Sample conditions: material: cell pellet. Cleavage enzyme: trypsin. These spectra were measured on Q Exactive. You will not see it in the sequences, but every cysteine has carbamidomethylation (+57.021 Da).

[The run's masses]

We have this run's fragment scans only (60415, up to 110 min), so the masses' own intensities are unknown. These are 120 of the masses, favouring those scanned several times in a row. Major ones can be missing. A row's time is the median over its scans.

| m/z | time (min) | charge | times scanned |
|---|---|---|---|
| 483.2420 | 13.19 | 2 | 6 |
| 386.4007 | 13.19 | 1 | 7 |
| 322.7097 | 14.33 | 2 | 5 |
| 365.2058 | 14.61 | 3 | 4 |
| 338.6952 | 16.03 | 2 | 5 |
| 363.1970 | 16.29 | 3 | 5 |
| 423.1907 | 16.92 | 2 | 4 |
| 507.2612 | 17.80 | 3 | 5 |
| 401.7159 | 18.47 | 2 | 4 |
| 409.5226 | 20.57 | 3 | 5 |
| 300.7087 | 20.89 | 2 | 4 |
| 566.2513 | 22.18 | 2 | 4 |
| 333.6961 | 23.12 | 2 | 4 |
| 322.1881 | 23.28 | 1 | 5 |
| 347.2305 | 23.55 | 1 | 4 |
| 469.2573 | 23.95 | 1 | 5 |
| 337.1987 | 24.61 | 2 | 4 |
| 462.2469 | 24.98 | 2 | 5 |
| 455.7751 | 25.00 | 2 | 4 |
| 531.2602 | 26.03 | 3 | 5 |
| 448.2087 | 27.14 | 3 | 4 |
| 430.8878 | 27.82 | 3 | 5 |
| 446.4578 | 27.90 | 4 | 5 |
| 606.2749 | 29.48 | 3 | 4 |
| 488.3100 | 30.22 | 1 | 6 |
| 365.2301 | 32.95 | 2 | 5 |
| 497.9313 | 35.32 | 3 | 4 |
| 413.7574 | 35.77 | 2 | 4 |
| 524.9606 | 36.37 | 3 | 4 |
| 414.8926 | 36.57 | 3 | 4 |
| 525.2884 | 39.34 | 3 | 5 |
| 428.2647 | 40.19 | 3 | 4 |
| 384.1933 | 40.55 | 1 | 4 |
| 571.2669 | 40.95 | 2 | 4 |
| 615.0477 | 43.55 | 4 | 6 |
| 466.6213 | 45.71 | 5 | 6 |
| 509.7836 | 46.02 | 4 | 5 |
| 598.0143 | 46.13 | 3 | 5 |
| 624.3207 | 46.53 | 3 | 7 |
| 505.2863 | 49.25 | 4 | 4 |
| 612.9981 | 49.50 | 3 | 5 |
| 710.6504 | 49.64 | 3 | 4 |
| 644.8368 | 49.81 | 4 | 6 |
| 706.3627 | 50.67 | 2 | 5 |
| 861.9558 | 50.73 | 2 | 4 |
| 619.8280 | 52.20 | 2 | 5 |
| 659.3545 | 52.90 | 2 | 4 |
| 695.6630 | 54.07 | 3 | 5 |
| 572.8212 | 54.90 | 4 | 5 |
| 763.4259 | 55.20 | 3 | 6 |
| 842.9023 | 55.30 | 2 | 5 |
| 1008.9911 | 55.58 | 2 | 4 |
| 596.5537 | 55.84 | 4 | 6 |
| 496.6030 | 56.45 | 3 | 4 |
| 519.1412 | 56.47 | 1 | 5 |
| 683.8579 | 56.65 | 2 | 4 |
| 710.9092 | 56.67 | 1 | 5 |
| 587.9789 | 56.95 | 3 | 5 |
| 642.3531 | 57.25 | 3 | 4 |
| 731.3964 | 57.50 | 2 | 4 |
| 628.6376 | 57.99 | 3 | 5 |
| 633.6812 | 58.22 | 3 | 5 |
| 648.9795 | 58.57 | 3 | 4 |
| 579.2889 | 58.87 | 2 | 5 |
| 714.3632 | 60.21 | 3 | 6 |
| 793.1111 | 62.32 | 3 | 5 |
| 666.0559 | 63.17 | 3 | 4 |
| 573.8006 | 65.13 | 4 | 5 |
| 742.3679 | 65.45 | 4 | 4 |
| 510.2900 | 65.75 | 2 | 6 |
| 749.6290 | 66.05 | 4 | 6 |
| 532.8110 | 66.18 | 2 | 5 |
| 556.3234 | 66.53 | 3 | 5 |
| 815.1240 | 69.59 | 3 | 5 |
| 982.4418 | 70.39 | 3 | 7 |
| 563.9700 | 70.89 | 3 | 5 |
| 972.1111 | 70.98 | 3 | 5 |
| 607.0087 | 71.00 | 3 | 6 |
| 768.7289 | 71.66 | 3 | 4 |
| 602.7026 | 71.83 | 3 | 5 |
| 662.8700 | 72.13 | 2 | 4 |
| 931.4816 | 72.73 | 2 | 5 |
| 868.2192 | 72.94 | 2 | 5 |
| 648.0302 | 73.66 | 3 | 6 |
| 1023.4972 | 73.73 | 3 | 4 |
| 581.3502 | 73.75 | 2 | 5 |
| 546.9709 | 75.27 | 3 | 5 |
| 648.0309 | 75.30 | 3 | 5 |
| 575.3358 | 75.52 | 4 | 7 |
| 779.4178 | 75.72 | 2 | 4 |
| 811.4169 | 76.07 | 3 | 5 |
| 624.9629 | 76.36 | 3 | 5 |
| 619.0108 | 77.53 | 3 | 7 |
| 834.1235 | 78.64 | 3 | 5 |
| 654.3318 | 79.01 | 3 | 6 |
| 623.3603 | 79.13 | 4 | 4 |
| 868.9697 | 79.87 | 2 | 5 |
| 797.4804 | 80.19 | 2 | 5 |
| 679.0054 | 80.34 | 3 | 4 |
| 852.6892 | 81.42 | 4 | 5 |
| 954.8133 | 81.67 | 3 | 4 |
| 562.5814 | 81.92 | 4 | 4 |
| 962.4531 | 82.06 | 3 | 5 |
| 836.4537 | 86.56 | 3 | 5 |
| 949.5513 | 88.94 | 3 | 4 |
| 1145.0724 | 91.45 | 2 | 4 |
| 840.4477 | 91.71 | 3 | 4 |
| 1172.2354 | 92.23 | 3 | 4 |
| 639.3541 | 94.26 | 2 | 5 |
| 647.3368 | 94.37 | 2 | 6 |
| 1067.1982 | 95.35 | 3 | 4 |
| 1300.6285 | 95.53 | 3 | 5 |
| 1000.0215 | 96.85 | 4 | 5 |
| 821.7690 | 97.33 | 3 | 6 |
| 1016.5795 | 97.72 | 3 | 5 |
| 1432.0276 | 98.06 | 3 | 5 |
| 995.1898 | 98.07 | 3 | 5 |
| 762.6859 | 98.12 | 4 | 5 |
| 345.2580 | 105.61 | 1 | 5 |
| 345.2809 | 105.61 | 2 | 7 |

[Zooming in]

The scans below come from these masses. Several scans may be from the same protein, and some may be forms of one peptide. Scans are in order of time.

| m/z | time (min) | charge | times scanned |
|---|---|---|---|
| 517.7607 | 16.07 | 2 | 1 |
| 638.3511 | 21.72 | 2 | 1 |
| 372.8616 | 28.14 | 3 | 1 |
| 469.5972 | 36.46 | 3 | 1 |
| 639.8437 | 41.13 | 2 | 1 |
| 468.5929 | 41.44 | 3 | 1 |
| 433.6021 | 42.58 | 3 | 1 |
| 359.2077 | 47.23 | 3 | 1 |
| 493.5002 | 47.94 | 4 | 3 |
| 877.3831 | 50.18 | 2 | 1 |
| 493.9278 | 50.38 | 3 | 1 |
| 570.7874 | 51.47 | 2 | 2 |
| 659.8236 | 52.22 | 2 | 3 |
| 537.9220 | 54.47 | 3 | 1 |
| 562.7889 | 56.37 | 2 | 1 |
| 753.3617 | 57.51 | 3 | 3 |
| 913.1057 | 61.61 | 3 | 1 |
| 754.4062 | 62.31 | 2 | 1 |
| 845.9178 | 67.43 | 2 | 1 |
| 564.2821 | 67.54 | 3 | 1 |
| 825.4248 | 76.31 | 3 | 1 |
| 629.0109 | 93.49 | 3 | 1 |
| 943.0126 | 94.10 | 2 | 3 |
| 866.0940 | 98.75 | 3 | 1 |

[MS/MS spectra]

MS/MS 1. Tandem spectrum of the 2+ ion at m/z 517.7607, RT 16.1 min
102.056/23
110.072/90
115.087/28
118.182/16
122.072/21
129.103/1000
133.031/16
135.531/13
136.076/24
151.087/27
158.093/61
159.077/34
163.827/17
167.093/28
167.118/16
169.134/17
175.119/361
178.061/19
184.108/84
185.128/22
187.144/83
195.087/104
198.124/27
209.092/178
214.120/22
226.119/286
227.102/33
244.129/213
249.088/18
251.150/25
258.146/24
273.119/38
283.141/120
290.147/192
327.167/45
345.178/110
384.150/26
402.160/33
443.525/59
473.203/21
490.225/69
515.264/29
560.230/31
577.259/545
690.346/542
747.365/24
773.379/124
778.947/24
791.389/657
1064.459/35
Top hit: DKTISAEDR - firm, 99%
Protein: Cysteine--tRNA ligase (cysS, A0A0B7GS82, Treponema phagedenis)
Peak annotations:
791.389,y7
577.259,y5
690.346,y6
175.119,y1
226.119,b2-H2O
244.129,b2
290.147,y2
773.379,y7-H2O
345.178,b3
490.225,y4
158.093,y1-NH3
327.167,b3-H2O
273.119,y2-NH3
159.077,int. SA
402.160,y3-NH3
227.102,b2-NH3
560.230,y5-NH3
102.056,imm(E)
473.203,y4-NH3

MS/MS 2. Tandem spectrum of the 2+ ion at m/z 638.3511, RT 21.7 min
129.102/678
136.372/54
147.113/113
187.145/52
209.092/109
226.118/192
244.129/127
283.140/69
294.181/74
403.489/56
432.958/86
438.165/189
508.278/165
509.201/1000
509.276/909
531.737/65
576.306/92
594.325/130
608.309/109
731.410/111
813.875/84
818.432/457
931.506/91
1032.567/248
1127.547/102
Compared with scan 1, the neutral mass is about 241.18 Da heavier. Recurring here: that scan's b2. Moved by the same mass: scan 1's y4 to 731.410 (y6 here), y5 to 818.432 (y7 here), y6 to 931.506 (y8 here), y7 to 1032.567 (y9 here).
Top hit: DKTISAEDRLK - firm, 99%
Protein: Cysteine--tRNA ligase (cysS, A0A0B7GS82, Treponema phagedenis)
Peak annotations:
129.102,y1-H2O
818.432,y7
1032.567,y9
226.118,b2-H2O
508.278,y9-NH3²⁺
244.129,b2
147.113,y1
731.410,y6
931.506,y8

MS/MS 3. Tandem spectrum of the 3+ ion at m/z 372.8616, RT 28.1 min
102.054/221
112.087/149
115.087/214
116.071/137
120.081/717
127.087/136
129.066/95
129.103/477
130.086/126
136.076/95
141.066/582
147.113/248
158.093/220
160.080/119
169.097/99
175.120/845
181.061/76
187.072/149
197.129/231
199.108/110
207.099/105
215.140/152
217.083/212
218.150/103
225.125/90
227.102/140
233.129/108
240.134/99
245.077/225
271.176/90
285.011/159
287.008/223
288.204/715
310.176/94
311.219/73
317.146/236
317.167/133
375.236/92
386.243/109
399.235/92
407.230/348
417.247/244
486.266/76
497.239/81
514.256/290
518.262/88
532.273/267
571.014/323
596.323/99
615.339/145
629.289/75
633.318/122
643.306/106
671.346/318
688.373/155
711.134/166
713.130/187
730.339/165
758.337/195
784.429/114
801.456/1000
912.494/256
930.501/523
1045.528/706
Top hit: ADEIRDELR - firm, 99%
Protein: Cysteine--tRNA ligase (cysS, A0A0B7GS82, Treponema phagedenis)
Peak annotations:
801.456,y6
175.120,y1
288.204,y2
1045.528,y8
930.501,y7
671.346,y5-NH3
514.256,y4-H2O
532.273,y4
912.494,y7-H2O
417.247,y3
245.077,int. DE
102.054,imm(E)
158.093,y1-NH3
217.083,int. DE-CO
688.373,y5
187.072,b2
112.087,imm(R-NH3)
784.429,y6-NH3
399.235,y3-H2O
271.176,y2-NH3

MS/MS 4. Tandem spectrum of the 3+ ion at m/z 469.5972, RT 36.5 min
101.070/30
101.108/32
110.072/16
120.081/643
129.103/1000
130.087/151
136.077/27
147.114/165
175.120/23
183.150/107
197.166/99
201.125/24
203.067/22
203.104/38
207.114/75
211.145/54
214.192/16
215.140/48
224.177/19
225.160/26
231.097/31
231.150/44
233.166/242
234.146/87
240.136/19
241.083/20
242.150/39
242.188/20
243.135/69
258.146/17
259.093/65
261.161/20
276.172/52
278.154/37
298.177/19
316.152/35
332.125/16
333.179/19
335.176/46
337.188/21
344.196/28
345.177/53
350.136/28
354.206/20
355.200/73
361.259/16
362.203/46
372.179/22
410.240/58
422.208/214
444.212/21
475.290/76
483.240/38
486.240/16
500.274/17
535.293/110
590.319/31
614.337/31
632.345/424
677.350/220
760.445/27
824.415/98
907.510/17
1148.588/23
Top hit: KIEEFKPLSGMK - firm, 99%
Protein: Cysteine--tRNA ligase (cysS, A0A0B7GS82, Treponema phagedenis)
Peak annotations:
129.103,y1-H2O
120.081,imm(F)
632.345,y6
422.208,y4
147.114,y1
130.087,y1-NH3
535.293,y5
355.200,int. PLSG
335.176,y3
278.154,y2
101.108,a1
614.337,y6-H2O
760.445,y7
225.160,b2-NH3
372.179,int. IEE
242.188,b2
354.206,b3-NH3
240.136,int. LSG-H2O
298.177,int. PLS
224.177,b2-H2O
500.274,b4
907.510,y8
258.146,int. LSG
214.192,a2
486.240,int. PLSGM
Probably mixed in: LFSDLQSK [z=2] - y2 234.146, b2 261.161, y3 362.203, y4 475.290, y5 590.319, y6 677.350, y7 824.415

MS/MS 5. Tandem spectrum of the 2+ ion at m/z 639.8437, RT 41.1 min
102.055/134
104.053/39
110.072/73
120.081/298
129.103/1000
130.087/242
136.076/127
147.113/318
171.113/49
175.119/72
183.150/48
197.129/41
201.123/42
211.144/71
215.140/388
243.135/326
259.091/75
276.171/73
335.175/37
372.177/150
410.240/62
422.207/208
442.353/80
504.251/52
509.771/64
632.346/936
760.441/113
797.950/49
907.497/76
Relative to scan 4, this peptide measures about 128.10 Da lighter. The peaks in common include that scan's y1, y3, y4, y6 and y7. Moved by the same mass: scan 4's b4 to 372.177 (b3 here).
Top hit: IEEFKPLSGMK - firm, 99%
Protein: Cysteine--tRNA ligase (cysS, A0A0B7GS82, Treponema phagedenis)
Peak annotations:
129.103,y1-H2O
632.346,y6
215.140,a2
243.135,b2
147.113,y1
120.081,imm(F)
130.087,y1-NH3
422.207,y4
372.177,b3
102.055,imm(E)
760.441,y7
259.091,int. EE
276.171,int. FK
211.144,int. PL
509.771,y9-H2O²⁺
183.150,int. PL-CO
201.123,int. LS
104.053,imm(M)
335.175,y3

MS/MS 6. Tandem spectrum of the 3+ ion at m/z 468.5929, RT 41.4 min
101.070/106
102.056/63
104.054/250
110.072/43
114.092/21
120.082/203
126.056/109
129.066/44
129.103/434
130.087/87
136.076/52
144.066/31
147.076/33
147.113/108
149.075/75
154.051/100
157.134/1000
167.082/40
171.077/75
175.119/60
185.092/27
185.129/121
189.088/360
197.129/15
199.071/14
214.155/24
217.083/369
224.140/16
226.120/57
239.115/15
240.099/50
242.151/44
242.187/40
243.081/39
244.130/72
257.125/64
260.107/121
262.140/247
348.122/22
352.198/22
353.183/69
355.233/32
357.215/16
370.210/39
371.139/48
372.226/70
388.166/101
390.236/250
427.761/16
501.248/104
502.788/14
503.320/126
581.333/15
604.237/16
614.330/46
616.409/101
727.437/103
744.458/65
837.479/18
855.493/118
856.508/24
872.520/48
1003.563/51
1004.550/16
Top hit: AISEMQQLIKDK - firm, 99%
Protein: Cysteine--tRNA ligase (cysS, A0A0B7GS82, Treponema phagedenis)
Peak annotations:
157.134,a2
129.103,y1-H2O
217.083,int. SE
189.088,int. SE-CO
104.054,imm(M)
390.236,y3
262.140,y2
503.320,y4
260.107,int. MQ
185.129,b2
855.493,y7-NH3
147.113,y1
101.070,imm(Q)
501.248,int. MQQL
727.437,y6-NH3
388.166,int. MQQ
616.409,y5
130.087,y1-NH3
244.130,y2-H2O
372.226,y3-H2O
744.458,y6
257.125,int. QQ
102.056,imm(E)
1003.563,y8
872.520,y7
242.151,int. QL
242.187,int. IK
370.210,int. QQL
355.233,int. QLI
214.155,int. QL-CO
348.122,int. SEM
357.215,int. IKD
427.761,y7-H2O²⁺
199.071,int. SE-H2O

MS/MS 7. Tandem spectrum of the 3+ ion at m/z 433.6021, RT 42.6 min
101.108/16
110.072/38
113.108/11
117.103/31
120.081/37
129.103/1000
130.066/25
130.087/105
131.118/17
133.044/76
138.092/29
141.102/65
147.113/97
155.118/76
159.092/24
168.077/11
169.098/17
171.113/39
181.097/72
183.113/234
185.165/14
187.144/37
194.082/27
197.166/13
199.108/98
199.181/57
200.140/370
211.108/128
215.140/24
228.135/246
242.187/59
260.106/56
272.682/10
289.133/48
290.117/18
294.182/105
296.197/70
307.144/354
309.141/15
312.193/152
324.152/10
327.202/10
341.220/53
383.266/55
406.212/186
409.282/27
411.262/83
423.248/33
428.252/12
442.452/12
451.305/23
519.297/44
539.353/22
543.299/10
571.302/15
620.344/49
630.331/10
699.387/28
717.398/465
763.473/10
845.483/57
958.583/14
Top hit: LNILKPTIVCK - firm, 99%
Protein: Cysteine--tRNA ligase (cysS, A0A0B7GS82, Treponema phagedenis)
Peak annotations:
129.103,y1-H2O
717.398,y6
200.140,a2
307.144,y2
228.135,b2
406.212,y3
312.193,int. PTI
211.108,b2-NH3
130.087,y1-NH3
294.182,int. PTI-H2O
199.108,int. PT
147.113,y1
411.262,int. PTIV
133.044,imm(C(cam))
181.097,int. PT-H2O
242.187,int. LK
260.106,int. VC
341.220,b3
620.344,y5
289.133,y2-H2O
519.297,y4
171.113,int. PT-CO
187.144,int. TI-CO
423.248,y7²⁺
699.387,y6-H2O
215.140,int. TI
290.117,y2-NH3
101.108,imm(K)
958.583,y8
327.202,int. KPT
763.473,b7-NH3

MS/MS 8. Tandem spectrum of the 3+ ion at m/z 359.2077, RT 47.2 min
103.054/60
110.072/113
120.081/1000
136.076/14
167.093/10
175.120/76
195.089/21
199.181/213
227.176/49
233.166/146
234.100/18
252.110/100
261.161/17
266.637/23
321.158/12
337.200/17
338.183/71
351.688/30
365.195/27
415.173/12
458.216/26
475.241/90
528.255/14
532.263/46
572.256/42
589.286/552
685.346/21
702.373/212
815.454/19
Top hit: FLLLGGHYR - firm, 99%
Protein: Cysteine--tRNA ligase (cysS, A0A0B7GS82, Treponema phagedenis)
Peak annotations:
120.081,imm(F)
589.286,y5
199.181,int. LL-CO
702.373,y6
233.166,a2
110.072,imm(H)
252.110,int. GGH
475.241,y3
175.120,y1
338.183,y2
227.176,int. LL
532.263,y4
572.256,y5-NH3
351.688,y6²⁺
365.195,int. LGGH
458.216,y3-NH3
266.637,y4²⁺
195.089,int. GH
685.346,y6-NH3
815.454,y7
261.161,b2
136.076,imm(Y)
415.173,int. GGHY
321.158,y2-NH3
167.093,int. GH-CO

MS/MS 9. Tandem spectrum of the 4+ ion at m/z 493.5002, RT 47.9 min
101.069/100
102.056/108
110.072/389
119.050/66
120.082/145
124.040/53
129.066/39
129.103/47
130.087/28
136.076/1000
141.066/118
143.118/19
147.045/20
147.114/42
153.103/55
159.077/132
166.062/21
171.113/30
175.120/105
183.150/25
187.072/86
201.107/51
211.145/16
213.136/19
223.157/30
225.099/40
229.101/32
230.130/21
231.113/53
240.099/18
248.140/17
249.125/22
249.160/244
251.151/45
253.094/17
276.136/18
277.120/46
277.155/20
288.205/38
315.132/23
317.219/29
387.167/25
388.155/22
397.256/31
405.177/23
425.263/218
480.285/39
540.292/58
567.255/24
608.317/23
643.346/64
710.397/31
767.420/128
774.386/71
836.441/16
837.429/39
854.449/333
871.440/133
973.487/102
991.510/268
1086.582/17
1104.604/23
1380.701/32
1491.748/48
Top hit: YLGEQFEIHSGGIDHIR - firm, 99%
Protein: Cysteine--tRNA ligase (cysS, A0A0B7GS82, Treponema phagedenis)
Peak annotations:
136.076,imm(Y)
110.072,imm(H)
854.449,y8
991.510,y9
249.160,a2
425.263,y3
120.082,imm(F)
159.077,int. GE-CO
767.420,y7
102.056,imm(E)
175.120,y1
187.072,int. GE
540.292,y4
1491.748,y13-NH3
277.120,int. FE
251.151,int. IH
225.099,int. HS
837.429,y8-NH3
288.205,y2
1380.701,y12
710.397,y6
223.157,int. IH-CO
171.113,int. LG
387.167,int. EQF-H2O
1104.604,y10
405.177,int. EQF
608.317,y11-H2O²⁺
315.132,int. GEQ
249.125,int. FE-CO
277.155,b2
213.136,y3²⁺
143.118,int. LG-CO
276.136,int. QF
248.140,int. QF-CO
1086.582,y10-H2O
253.094,int. DH
836.441,y8-H2O
Probably mixed in: LPMYYGLK [z=2] - y1 147.114, b2 211.145, y3 317.219, y4 480.285, y5 643.346, y6 774.386, y7 871.440

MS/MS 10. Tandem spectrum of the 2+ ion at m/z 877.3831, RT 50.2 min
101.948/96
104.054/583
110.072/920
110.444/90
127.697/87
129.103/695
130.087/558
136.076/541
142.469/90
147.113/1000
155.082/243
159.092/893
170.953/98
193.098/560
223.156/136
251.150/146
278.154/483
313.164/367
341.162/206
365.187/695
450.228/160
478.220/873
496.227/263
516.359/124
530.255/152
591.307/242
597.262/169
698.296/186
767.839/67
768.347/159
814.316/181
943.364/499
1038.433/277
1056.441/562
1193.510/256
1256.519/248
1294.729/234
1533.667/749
Top hit: GYPGWHIECSAMSMK - firm, 99%
Protein: Cysteine--tRNA ligase (cysS, A0A0B7GS82, Treponema phagedenis)
Peak annotations:
147.113,y1
110.072,imm(H)
159.092,imm(W)
478.220,y4-H2O
1533.667,y13
129.103,y1-H2O
365.187,y3
104.054,imm(M)
1056.441,y9
193.098,a2
130.087,y1-NH3
136.076,imm(Y)
943.364,y8
278.154,y2
1038.433,y9-H2O
496.227,y4
1193.510,y10
155.082,int. PG
591.307,int. PGWHI
341.162,int. PGW
698.296,b6
814.316,y7
597.262,y10²⁺
251.150,int. HI
223.156,int. HI-CO

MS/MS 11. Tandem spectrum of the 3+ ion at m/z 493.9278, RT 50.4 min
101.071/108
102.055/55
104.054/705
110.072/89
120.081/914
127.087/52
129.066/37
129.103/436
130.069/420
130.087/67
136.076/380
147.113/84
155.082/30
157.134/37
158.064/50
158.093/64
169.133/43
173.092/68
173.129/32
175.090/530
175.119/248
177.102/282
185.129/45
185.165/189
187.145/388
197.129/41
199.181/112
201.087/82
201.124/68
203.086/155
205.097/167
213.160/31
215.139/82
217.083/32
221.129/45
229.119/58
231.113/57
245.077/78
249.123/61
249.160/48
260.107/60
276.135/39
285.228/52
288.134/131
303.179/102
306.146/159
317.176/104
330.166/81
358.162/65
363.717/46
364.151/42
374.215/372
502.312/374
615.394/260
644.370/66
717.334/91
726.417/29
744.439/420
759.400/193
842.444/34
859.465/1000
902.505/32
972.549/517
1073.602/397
Top hit: MAGFTLDELKAGAR - firm, 99%
Protein: Cysteine--tRNA ligase (cysS, A0A0B7GS82, Treponema phagedenis)
Peak annotations:
859.465,y8
120.081,imm(F)
104.054,imm(M)
175.090,a2
972.549,y9
744.439,y7
1073.602,y10
187.145,int. TL-CO
502.312,y5
374.215,y4
177.102,int. GF-CO
615.394,y6
175.119,y1
205.097,int. GF
306.146,int. GFT
203.086,b2
288.134,int. GFT-H2O
101.071,int. AG-CO
303.179,y3
215.139,int. TL
330.166,int. TLD
245.077,int. DE
201.124,int. LD-CO
358.162,int. LDE
158.093,y1-NH3
249.123,int. FT
260.107,b3
229.119,int. LD
231.113,int. FT-H2O
102.055,imm(E)
363.717,y7-H2O²⁺
221.129,int. FT-CO
197.129,int. TL-H2O
276.135,int. AGF
129.066,int. AG
842.444,y8-NH3
217.083,int. DE-CO

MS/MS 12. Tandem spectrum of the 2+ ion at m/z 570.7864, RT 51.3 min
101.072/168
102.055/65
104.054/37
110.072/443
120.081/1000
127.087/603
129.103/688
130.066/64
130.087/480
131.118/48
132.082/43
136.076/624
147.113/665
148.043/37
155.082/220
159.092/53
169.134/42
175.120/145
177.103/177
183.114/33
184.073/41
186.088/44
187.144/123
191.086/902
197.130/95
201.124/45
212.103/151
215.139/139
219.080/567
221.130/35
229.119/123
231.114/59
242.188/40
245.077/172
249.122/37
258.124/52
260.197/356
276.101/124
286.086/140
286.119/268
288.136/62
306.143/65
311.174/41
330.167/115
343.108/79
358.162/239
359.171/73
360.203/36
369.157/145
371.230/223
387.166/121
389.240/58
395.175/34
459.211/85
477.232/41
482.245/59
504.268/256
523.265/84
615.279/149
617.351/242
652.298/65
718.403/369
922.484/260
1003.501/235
Top hit: M[+15.9949]AGFTLDELK - firm, 99%
Protein: Cysteine--tRNA ligase (cysS, A0A0B7GS82, Treponema phagedenis)
Peak annotations:
120.081,imm(F)
191.086,a2
129.103,y1-H2O
147.113,y1
219.080,b2
130.087,y1-NH3
718.403,y6
260.197,y2
922.484,y8
504.268,y4
617.351,y5
358.162,int. LDE
371.230,y3-H2O
155.082,b2-CH4SO
245.077,int. DE
212.103,b3-CH4SO
215.139,int. TL
276.101,b3
229.119,int. LD
187.144,int. TL-CO
330.167,int. TLD
197.130,int. TL-H2O
459.211,int. TLDE
359.171,b4-CH4SO
102.055,imm(E)
306.143,int. GFT
288.136,int. GFT-H2O
231.114,int. FT-H2O
389.240,y3
201.124,int. LD-CO
477.232,int. FTLD
242.188,y2-H2O
104.054,imm(M)
249.122,int. FT
221.130,int. FT-CO

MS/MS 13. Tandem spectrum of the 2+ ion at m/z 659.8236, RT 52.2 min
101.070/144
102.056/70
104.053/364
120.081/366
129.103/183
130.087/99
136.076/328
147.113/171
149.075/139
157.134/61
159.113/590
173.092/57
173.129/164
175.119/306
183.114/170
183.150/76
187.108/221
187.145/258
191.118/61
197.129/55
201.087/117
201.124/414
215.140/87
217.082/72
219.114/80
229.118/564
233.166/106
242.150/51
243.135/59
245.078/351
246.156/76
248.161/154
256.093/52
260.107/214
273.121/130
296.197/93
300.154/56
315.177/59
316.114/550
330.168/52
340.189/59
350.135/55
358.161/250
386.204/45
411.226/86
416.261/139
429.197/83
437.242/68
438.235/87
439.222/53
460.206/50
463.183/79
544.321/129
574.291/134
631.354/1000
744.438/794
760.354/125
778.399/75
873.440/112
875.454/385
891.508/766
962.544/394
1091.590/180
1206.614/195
Top hit: SVMQIADYYTK - firm, 99%
Protein: Cysteine--tRNA ligase (cysS, A0A0B7GS82, Treponema phagedenis)
Peak annotations:
159.113,a2
104.053,imm(M)
136.076,imm(Y)
187.108,b2
129.103,y1-H2O
147.113,y1
248.161,y2
101.070,imm(Q)
574.291,y4
760.354,y6
873.440,y7
130.087,y1-NH3
411.226,y3
Probably mixed in: IDEAFISQGLAR [z=2] - y1 175.119, b2 229.118, y2 246.156, b3 358.161, y4 416.261, b4 429.197, y5 544.321, y6 631.354, y7 744.438, y8 891.508, y9 962.544, y10 1091.590, y11 1206.614

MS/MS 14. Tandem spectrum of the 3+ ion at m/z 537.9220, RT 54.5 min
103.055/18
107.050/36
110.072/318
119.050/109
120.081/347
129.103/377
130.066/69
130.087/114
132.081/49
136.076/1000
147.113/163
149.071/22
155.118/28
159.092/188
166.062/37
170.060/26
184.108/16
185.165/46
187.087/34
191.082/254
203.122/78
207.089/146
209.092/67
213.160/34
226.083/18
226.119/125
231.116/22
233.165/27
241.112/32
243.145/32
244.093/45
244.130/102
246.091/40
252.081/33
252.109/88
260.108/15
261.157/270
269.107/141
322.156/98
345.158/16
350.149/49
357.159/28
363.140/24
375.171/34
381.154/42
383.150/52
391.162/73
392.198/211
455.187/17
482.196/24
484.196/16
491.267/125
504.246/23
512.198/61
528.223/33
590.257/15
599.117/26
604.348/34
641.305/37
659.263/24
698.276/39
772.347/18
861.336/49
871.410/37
Top hit: YWMHNEFLVMNK - firm, 99%
Protein: Cysteine--tRNA ligase (cysS, A0A0B7GS82, Treponema phagedenis)
Peak annotations:
136.076,imm(Y)
129.103,y1-H2O
120.081,imm(F)
110.072,imm(H)
261.157,y2
392.198,y3
159.092,imm(W)
147.113,y1
269.107,int. MH
491.267,y4
130.087,y1-NH3
244.130,y2-NH3
322.156,a2
252.109,int. HN
203.122,int. VM-CO
391.162,int. NEF
512.198,int. MHNE
383.150,int. MHN
861.336,b6
350.149,b2
185.165,int. LV-CO
244.093,int. NE
381.154,int. HNE
246.091,int. MN
604.348,y5
375.171,y3-NH3
213.160,int. LV
528.223,int. HNEF
243.145,y2-H2O
241.112,int. MH-CO
363.140,int. HNE-H2O
504.246,int. NEFL
231.116,int. VM
226.083,int. NE-H2O
455.187,int. WMH
345.158,int. VMN

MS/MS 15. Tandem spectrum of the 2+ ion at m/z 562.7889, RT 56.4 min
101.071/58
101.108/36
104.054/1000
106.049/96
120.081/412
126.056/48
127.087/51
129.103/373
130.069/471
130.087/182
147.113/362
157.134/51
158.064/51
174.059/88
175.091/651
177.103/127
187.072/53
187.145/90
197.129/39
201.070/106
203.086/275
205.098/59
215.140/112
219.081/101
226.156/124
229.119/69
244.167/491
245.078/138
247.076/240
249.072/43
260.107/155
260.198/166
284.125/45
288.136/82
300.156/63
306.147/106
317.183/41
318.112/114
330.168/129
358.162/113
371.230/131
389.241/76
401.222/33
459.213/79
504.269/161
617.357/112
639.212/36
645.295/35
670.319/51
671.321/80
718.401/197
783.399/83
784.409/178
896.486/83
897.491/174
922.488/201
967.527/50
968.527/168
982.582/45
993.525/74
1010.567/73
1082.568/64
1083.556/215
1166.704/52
Compared with scan 12, the neutral mass is about 15.99 Da lighter. The peaks in common include that scan's y1, y2, y3, y4, y5, y6 and y8. Shifted by that mass: scan 12's b2 to 203.086, b3 to 260.107.
Top hit: MAGFTLDELK - firm, 99%
Protein: Cysteine--tRNA ligase (cysS, A0A0B7GS82, Treponema phagedenis)
Peak annotations:
104.054,imm(M)
175.091,a2
120.081,imm(F)
129.103,y1-H2O
147.113,y1
203.086,b2
922.488,y8
718.401,y6
130.087,y1-NH3
260.198,y2
504.269,y4
260.107,b3
245.078,int. DE
371.230,y3-H2O
330.168,int. TLD
177.103,int. GF-CO
358.162,int. LDE
215.140,int. TL
617.357,y5
306.147,int. GFT
187.145,int. TL-CO
288.136,int. GFT-H2O
459.213,int. TLDE
389.241,y3
993.525,y9
229.119,int. LD
205.098,int. GF
197.129,int. TL-H2O
101.108,imm(K)

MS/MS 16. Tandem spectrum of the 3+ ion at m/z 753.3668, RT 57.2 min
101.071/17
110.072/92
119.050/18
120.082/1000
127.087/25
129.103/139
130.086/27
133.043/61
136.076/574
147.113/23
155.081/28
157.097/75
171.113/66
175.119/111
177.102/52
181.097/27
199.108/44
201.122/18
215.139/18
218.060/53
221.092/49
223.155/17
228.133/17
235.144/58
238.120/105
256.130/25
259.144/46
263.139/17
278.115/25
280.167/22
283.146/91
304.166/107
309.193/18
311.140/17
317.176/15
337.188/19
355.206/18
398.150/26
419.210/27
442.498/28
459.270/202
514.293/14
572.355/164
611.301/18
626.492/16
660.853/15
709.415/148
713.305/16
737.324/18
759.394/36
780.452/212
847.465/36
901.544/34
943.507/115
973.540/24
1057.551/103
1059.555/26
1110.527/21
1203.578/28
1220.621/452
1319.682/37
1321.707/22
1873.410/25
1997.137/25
Top hit: VGFYGCGPTVYNYAHIGNLR - firm, 99%
Protein: Cysteine--tRNA ligase (cysS, A0A0B7GS82, Treponema phagedenis)
Peak annotations:
120.082,imm(F)
136.076,imm(Y)
1220.621,y10
780.452,y7
459.270,y4
572.355,y5
709.415,y6
129.103,a2
943.507,y8
175.119,y1
304.166,b3
238.120,int. GPT-H2O
1057.551,y9
110.072,imm(H)
283.146,int. FY-CO
157.097,b2
171.113,int. IG
133.043,imm(C(cam))
235.144,int. VY-CO
218.060,int. GC
221.092,int. YG
199.108,int. PT
1319.682,y11
759.394,y13²⁺
155.081,int. GP
1203.578,y10-NH3
181.097,int. PT-H2O
256.130,int. GPT
127.087,int. GP-CO
278.115,int. YN
201.122,int. TV
355.206,y6²⁺
228.133,int. NL
311.140,int. FY
263.139,int. VY

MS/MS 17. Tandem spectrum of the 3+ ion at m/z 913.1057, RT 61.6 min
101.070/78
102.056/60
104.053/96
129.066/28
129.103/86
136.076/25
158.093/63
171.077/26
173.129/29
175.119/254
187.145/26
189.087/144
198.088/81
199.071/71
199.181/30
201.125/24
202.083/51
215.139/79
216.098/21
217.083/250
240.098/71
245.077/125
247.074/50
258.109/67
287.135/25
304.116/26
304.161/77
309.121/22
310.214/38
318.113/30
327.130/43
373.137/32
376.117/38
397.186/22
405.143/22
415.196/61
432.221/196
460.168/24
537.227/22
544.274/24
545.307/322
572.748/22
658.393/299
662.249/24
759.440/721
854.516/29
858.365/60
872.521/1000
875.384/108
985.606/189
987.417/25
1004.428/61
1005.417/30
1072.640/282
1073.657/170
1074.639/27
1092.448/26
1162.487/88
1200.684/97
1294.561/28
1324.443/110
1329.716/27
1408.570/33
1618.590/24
Top hit: SESNSNKQESAMDEQSILTLIQER - firm, 99%
Protein: Cysteine--tRNA ligase (cysS, A0A0B7GS82, Treponema phagedenis)
Peak annotations:
872.521,y7
759.440,y6
545.307,y4
658.393,y5
1072.640,y9
175.119,y1
217.083,b2
432.221,y3
985.606,y8
189.087,a2
245.077,int. DE
875.384,b8
1200.684,y10
104.053,imm(M)
1162.487,b11
198.088,int. QS-H2O
215.139,int. LT
101.070,imm(Q)
304.161,y2
240.098,int. QE-H2O
199.071,b2-H2O
258.109,int. QE
158.093,y1-NH3
415.196,y3-NH3
1004.428,b9
102.056,imm(E)
858.365,b8-NH3
202.083,int. SN
247.074,int. MD
376.117,int. MDE
1408.570,b13
373.137,int. DEQ
318.113,int. AMD
173.129,int. SI-CO
854.516,y7-H2O
304.116,b3
187.145,int. LT-CO
287.135,y2-NH3
987.417,b9-NH3
460.168,int. DEQS
201.125,int. SI
405.143,int. SAMD
572.748,b11-H2O²⁺
537.227,b10-H2O²⁺
216.098,int. QS

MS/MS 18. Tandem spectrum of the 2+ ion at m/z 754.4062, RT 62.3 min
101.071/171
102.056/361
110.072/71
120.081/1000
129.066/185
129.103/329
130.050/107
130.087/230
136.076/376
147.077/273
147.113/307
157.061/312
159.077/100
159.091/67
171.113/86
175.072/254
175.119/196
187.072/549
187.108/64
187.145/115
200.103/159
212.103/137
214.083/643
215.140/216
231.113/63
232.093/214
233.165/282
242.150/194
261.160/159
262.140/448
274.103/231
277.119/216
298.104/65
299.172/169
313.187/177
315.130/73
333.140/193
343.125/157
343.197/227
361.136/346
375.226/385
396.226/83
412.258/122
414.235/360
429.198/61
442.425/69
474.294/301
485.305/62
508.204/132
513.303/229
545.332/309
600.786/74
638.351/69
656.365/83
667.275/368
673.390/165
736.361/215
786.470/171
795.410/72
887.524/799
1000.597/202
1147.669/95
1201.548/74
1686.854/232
Top hit: SSGEFITLQAVIDK - firm, 99%
Protein: Cysteine--tRNA ligase (cysS, A0A0B7GS82, Treponema phagedenis)
Peak annotations:
120.081,imm(F)
887.524,y8
214.083,b3-H2O
187.072,int. GE
262.140,y2
375.226,y3
102.056,imm(E)
414.235,int. TLQA
361.136,b4
129.103,y1-H2O
157.061,b2-H2O
545.332,y5
147.113,y1
474.294,y4
233.165,int. FI-CO
147.077,a2
175.072,b2
274.103,int. SGE
130.087,y1-NH3
343.197,int. TLQ
277.119,int. EF
215.140,int. IT
232.093,b3
1000.597,y9
242.150,int. LQ
333.140,a4
313.187,int. LQA
786.470,y7
101.071,imm(Q)
299.172,int. QAV
673.390,y6
200.103,int. QA
261.160,int. FI
343.125,b4-H2O
508.204,b5
412.258,int. LQAV
187.145,int. IT-CO
159.077,int. GE-CO
1147.669,y10
171.113,int. AV
656.365,y6-NH3

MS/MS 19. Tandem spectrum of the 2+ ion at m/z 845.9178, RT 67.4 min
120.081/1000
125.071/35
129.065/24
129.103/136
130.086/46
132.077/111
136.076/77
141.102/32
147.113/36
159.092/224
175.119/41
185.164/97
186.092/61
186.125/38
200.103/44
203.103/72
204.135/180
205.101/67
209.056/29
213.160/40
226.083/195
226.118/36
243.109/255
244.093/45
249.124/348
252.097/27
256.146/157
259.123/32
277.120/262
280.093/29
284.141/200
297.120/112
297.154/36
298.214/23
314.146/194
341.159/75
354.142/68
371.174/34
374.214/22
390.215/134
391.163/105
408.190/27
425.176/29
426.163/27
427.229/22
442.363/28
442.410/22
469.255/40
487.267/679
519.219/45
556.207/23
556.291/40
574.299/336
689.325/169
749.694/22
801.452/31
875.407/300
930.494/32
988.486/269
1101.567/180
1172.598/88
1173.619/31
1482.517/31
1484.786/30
Top hit: FENQALLWDSPWGK - firm, 99%
Protein: Cysteine--tRNA ligase (cysS, A0A0B7GS82, Treponema phagedenis)
Peak annotations:
120.081,imm(F)
487.267,y4
249.124,a2
574.299,y5
875.407,y7
988.486,y8
277.120,b2
243.109,int. NQ
159.092,imm(W)
284.141,int. PW
226.083,int. EN-H2O
314.146,int. NQA
204.135,y2
1101.567,y9
689.325,y6
256.146,int. PW-CO
129.103,y1-H2O
390.215,y3
391.163,b3
1172.598,y10
341.159,int. PWG
130.086,y1-NH3
519.219,b4
244.093,int. EN
200.103,int. QA
556.291,y5-H2O
469.255,y4-H2O
186.125,y2-H2O
147.113,y1
371.174,int. SPW
298.214,int. ALL
427.229,int. NQAL

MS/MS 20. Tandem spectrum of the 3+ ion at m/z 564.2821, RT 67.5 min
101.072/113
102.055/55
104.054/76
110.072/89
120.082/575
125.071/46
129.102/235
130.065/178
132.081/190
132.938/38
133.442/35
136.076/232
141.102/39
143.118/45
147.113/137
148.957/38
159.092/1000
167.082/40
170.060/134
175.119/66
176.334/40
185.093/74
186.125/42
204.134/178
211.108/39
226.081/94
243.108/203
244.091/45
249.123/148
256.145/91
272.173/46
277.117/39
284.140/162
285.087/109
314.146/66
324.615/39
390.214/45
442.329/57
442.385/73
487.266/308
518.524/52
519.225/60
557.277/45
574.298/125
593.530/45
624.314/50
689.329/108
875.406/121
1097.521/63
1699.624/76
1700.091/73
The same neutral mass as scan 19, in a different charge state and at about the same time. Recurring here: that scan's b4, y1, y2, y3, y4, y5, y6 and y7.
Top hit: FENQALLWDSPWGK - firm, 99%
Protein: Cysteine--tRNA ligase (cysS, A0A0B7GS82, Treponema phagedenis)
Peak annotations:
159.092,imm(W)
120.082,imm(F)
487.266,y4
129.102,y1-H2O
243.108,int. NQ
204.134,y2
284.140,int. PW
249.123,a2
147.113,y1
574.298,y5
875.406,y7
101.072,imm(Q)
689.329,y6
226.081,int. EN-H2O
256.145,int. PW-CO
185.093,int. SP
314.146,int. NQA
519.225,b4
102.055,imm(E)
244.091,int. EN
390.214,y3
557.277,y5-NH3
186.125,y2-H2O
167.082,int. SP-H2O
277.117,b2

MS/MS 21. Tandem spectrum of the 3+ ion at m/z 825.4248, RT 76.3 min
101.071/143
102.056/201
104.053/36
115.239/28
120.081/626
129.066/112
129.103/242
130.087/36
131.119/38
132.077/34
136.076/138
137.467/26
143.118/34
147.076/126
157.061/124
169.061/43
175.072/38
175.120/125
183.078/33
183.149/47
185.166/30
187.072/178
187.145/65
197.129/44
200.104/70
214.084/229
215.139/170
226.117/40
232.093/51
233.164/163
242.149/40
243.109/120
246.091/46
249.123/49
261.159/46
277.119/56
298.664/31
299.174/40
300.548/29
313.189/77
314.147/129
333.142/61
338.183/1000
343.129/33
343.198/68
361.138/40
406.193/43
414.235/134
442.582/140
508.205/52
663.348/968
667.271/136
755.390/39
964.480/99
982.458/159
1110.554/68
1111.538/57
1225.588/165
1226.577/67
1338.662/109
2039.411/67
Top hit: SSGEFITLQAVIDKGFDPIDYR picked at isotope +3 - firm, 98%
Protein: Cysteine--tRNA ligase (cysS, A0A0B7GS82, Treponema phagedenis)
Peak annotations:
338.183,y2
663.348,y5
120.081,imm(F)
214.084,b3-H2O
102.056,imm(E)
187.072,int. GE
215.139,int. IT
1225.588,y10
233.164,int. FI-CO
982.458,y8
101.071,imm(Q)
136.076,imm(Y)
414.235,int. TLQA
147.076,a2
175.120,y1
157.061,b2-H2O
1338.662,y11
313.189,int. LQA
200.104,int. QA
343.198,int. TLQ
1110.554,y9
187.145,int. IT-CO
333.142,a4
277.119,int. EF
508.205,b5
232.093,b3
249.123,int. EF-CO
261.159,int. FI
197.129,int. IT-H2O
169.061,int. GE-H2O
299.174,int. QAV
361.138,b4
242.149,int. LQ
175.072,b2
343.129,b4-H2O

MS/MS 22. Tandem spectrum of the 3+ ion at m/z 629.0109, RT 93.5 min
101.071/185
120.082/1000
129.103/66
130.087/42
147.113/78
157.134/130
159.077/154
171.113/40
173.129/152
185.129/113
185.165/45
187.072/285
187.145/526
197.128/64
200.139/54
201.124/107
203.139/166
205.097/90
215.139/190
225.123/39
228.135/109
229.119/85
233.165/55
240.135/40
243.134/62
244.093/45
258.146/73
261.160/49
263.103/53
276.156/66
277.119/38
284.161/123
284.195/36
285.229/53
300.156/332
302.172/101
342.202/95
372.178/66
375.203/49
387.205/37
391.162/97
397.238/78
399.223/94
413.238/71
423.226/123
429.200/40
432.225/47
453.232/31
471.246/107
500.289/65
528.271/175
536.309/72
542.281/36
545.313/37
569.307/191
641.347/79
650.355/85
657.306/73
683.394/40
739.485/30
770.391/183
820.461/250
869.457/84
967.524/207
Top hit: TLSIFDQIFGLNLFEK - firm, 99%
Protein: Cysteine--tRNA ligase (cysS, A0A0B7GS82, Treponema phagedenis)
Peak annotations:
120.082,imm(F)
187.145,a2
820.461,y7
967.524,y8
215.139,b2
101.071,imm(Q)
173.129,int. LS-CO
284.161,b3-H2O
423.226,y3
228.135,int. LN
201.124,int. LS
302.172,b3
391.162,int. FDQ
205.097,int. FG
650.355,y5
147.113,y1
258.146,y2-H2O
536.309,y4
276.156,y2
129.103,y1-H2O
197.128,b2-H2O
233.165,int. IF-CO
200.139,int. LN-CO
263.103,int. FD
375.203,int. NLF
261.160,int. IF
432.225,int. FGLN
244.093,int. DQ
130.087,y1-NH3
171.113,int. GL
277.119,int. FE
Probably mixed in: DALVEIEVIALA [z=2] - b2 187.072, y2 203.139, b3 300.156, b4 399.223, b5 528.271, b7 770.391

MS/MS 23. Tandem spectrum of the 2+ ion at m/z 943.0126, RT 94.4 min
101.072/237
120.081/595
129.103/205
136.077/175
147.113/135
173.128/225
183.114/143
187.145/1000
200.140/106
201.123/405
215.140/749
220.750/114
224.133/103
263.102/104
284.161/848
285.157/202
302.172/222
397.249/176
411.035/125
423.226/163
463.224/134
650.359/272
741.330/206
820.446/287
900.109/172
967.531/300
The same neutral mass as scan 22, at another charge. The peaks in common include scan 22's b2, b3, y1, y3, y5 and y8.
Top hit: TLSIFDQIFGLNLFEK - good, 90%
Protein: Cysteine--tRNA ligase (cysS, A0A0B7GS82, Treponema phagedenis)
Peak annotations:
187.145,a2
284.161,b3-H2O
215.140,b2
120.081,imm(F)
201.123,int. LS
967.531,y8
650.359,y5
101.072,imm(Q)
173.128,int. LS-CO
302.172,b3
129.103,y1-H2O
285.157,int. GLN
397.249,b4-H2O
423.226,y3
183.114,int. LS-H2O
147.113,y1
463.224,int. SIFD
263.102,int. FD

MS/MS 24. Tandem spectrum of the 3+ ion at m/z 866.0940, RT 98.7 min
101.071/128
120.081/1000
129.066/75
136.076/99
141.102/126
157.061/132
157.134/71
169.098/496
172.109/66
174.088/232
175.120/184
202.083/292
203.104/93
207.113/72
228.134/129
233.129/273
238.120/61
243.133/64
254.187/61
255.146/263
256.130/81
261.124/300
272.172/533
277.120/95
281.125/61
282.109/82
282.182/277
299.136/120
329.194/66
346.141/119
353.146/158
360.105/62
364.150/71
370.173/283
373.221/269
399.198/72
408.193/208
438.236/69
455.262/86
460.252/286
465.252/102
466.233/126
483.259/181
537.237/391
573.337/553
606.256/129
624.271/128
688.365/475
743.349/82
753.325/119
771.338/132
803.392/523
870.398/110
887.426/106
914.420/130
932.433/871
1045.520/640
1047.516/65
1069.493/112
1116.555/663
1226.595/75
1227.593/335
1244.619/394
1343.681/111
Top hit: NSPALPYFESFVQALEDDLSTPR - firm, 99%
Protein: Cysteine--tRNA ligase (cysS, A0A0B7GS82, Treponema phagedenis)
Peak annotations:
120.081,imm(F)
932.433,y8
1116.555,y10
1045.520,y9
573.337,y5
272.172,y2
803.392,y7
169.098,int. PA
688.365,y6
1244.619,y11
537.237,int. PYFE
1227.593,y11-NH3
261.124,int. PY
202.083,b2
460.252,y4
370.173,b4
282.182,int. PAL
233.129,int. PY-CO
373.221,y3
255.146,y2-NH3
174.088,a2
408.193,int. PYF
175.120,y1
483.259,b5
353.146,b4-NH3
771.338,int. PYFESF
914.420,y8-H2O
228.134,int. VQ
101.071,imm(Q)
624.271,int. PYFES
141.102,int. PA-CO
466.233,b5-NH3
299.136,b3
346.141,int. FES-H2O
1343.681,y12
465.252,b5-H2O
136.076,imm(Y)
277.120,int. FE
455.262,a5
282.109,b3-NH3
256.130,int. SPA
1226.595,y11-H2O
364.150,int. FES
243.133,int. LE
360.105,int. EDD
238.120,int. SPA-H2O
281.125,b3-H2O

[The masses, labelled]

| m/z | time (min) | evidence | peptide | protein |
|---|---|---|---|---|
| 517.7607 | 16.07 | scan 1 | DKTISAEDR | cysS |
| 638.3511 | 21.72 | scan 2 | DKTISAEDRLK | cysS |
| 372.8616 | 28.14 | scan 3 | ADEIRDELR | cysS |
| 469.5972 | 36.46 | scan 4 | KIEEFKPLSGMK | cysS |
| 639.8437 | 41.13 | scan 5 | IEEFKPLSGMK | cysS |
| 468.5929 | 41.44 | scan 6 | AISEMQQLIKDK | cysS |
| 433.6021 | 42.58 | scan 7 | LNILKPTIVCK | cysS |
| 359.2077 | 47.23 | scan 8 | FLLLGGHYR | cysS |
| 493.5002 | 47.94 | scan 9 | YLGEQFEIHSGGIDHIR | cysS |
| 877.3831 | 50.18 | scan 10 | GYPGWHIECSAMSMK | cysS |
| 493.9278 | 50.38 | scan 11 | MAGFTLDELKAGAR | cysS |
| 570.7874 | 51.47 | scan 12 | M[+15.9949]AGFTLDELK | cysS |
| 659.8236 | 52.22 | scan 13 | SVMQIADYYTK | cysS |
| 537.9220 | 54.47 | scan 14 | YWMHNEFLVMNK | cysS |
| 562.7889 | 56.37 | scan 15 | MAGFTLDELK | cysS |
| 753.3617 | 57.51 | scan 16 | VGFYGCGPTVYNYAHIGNLR | cysS |
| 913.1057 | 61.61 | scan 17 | SESNSNKQESAMDEQSILTLIQER | cysS |
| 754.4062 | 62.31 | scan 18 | SSGEFITLQAVIDK | cysS |
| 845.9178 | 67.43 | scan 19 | FENQALLWDSPWGK | cysS |
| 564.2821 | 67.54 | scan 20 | FENQALLWDSPWGK | cysS |
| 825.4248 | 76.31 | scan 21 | SSGEFITLQAVIDKGFDPIDYR picked at isotope +3 | cysS |
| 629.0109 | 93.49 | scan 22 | TLSIFDQIFGLNLFEK | cysS |
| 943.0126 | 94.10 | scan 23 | TLSIFDQIFGLNLFEK | cysS |
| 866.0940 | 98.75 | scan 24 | NSPALPYFESFVQALEDDLSTPR | cysS |

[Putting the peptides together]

- Scans 1, 2, 3, 4, 5, 6, 7, 8, 9, 10, 11, 12, 13, 14, 15, 16, 17, 18, 19, 20, 21, 22, 23 and 24: 21 peptides of Cysteine--tRNA ligase (cysS, A0A0B7GS82, Treponema phagedenis). These scans cover residues 12-43, 95-105, 114-124, 165-178, 200-245, 266-277, 283-313, 365-448 and 460-468 of its 486 residues.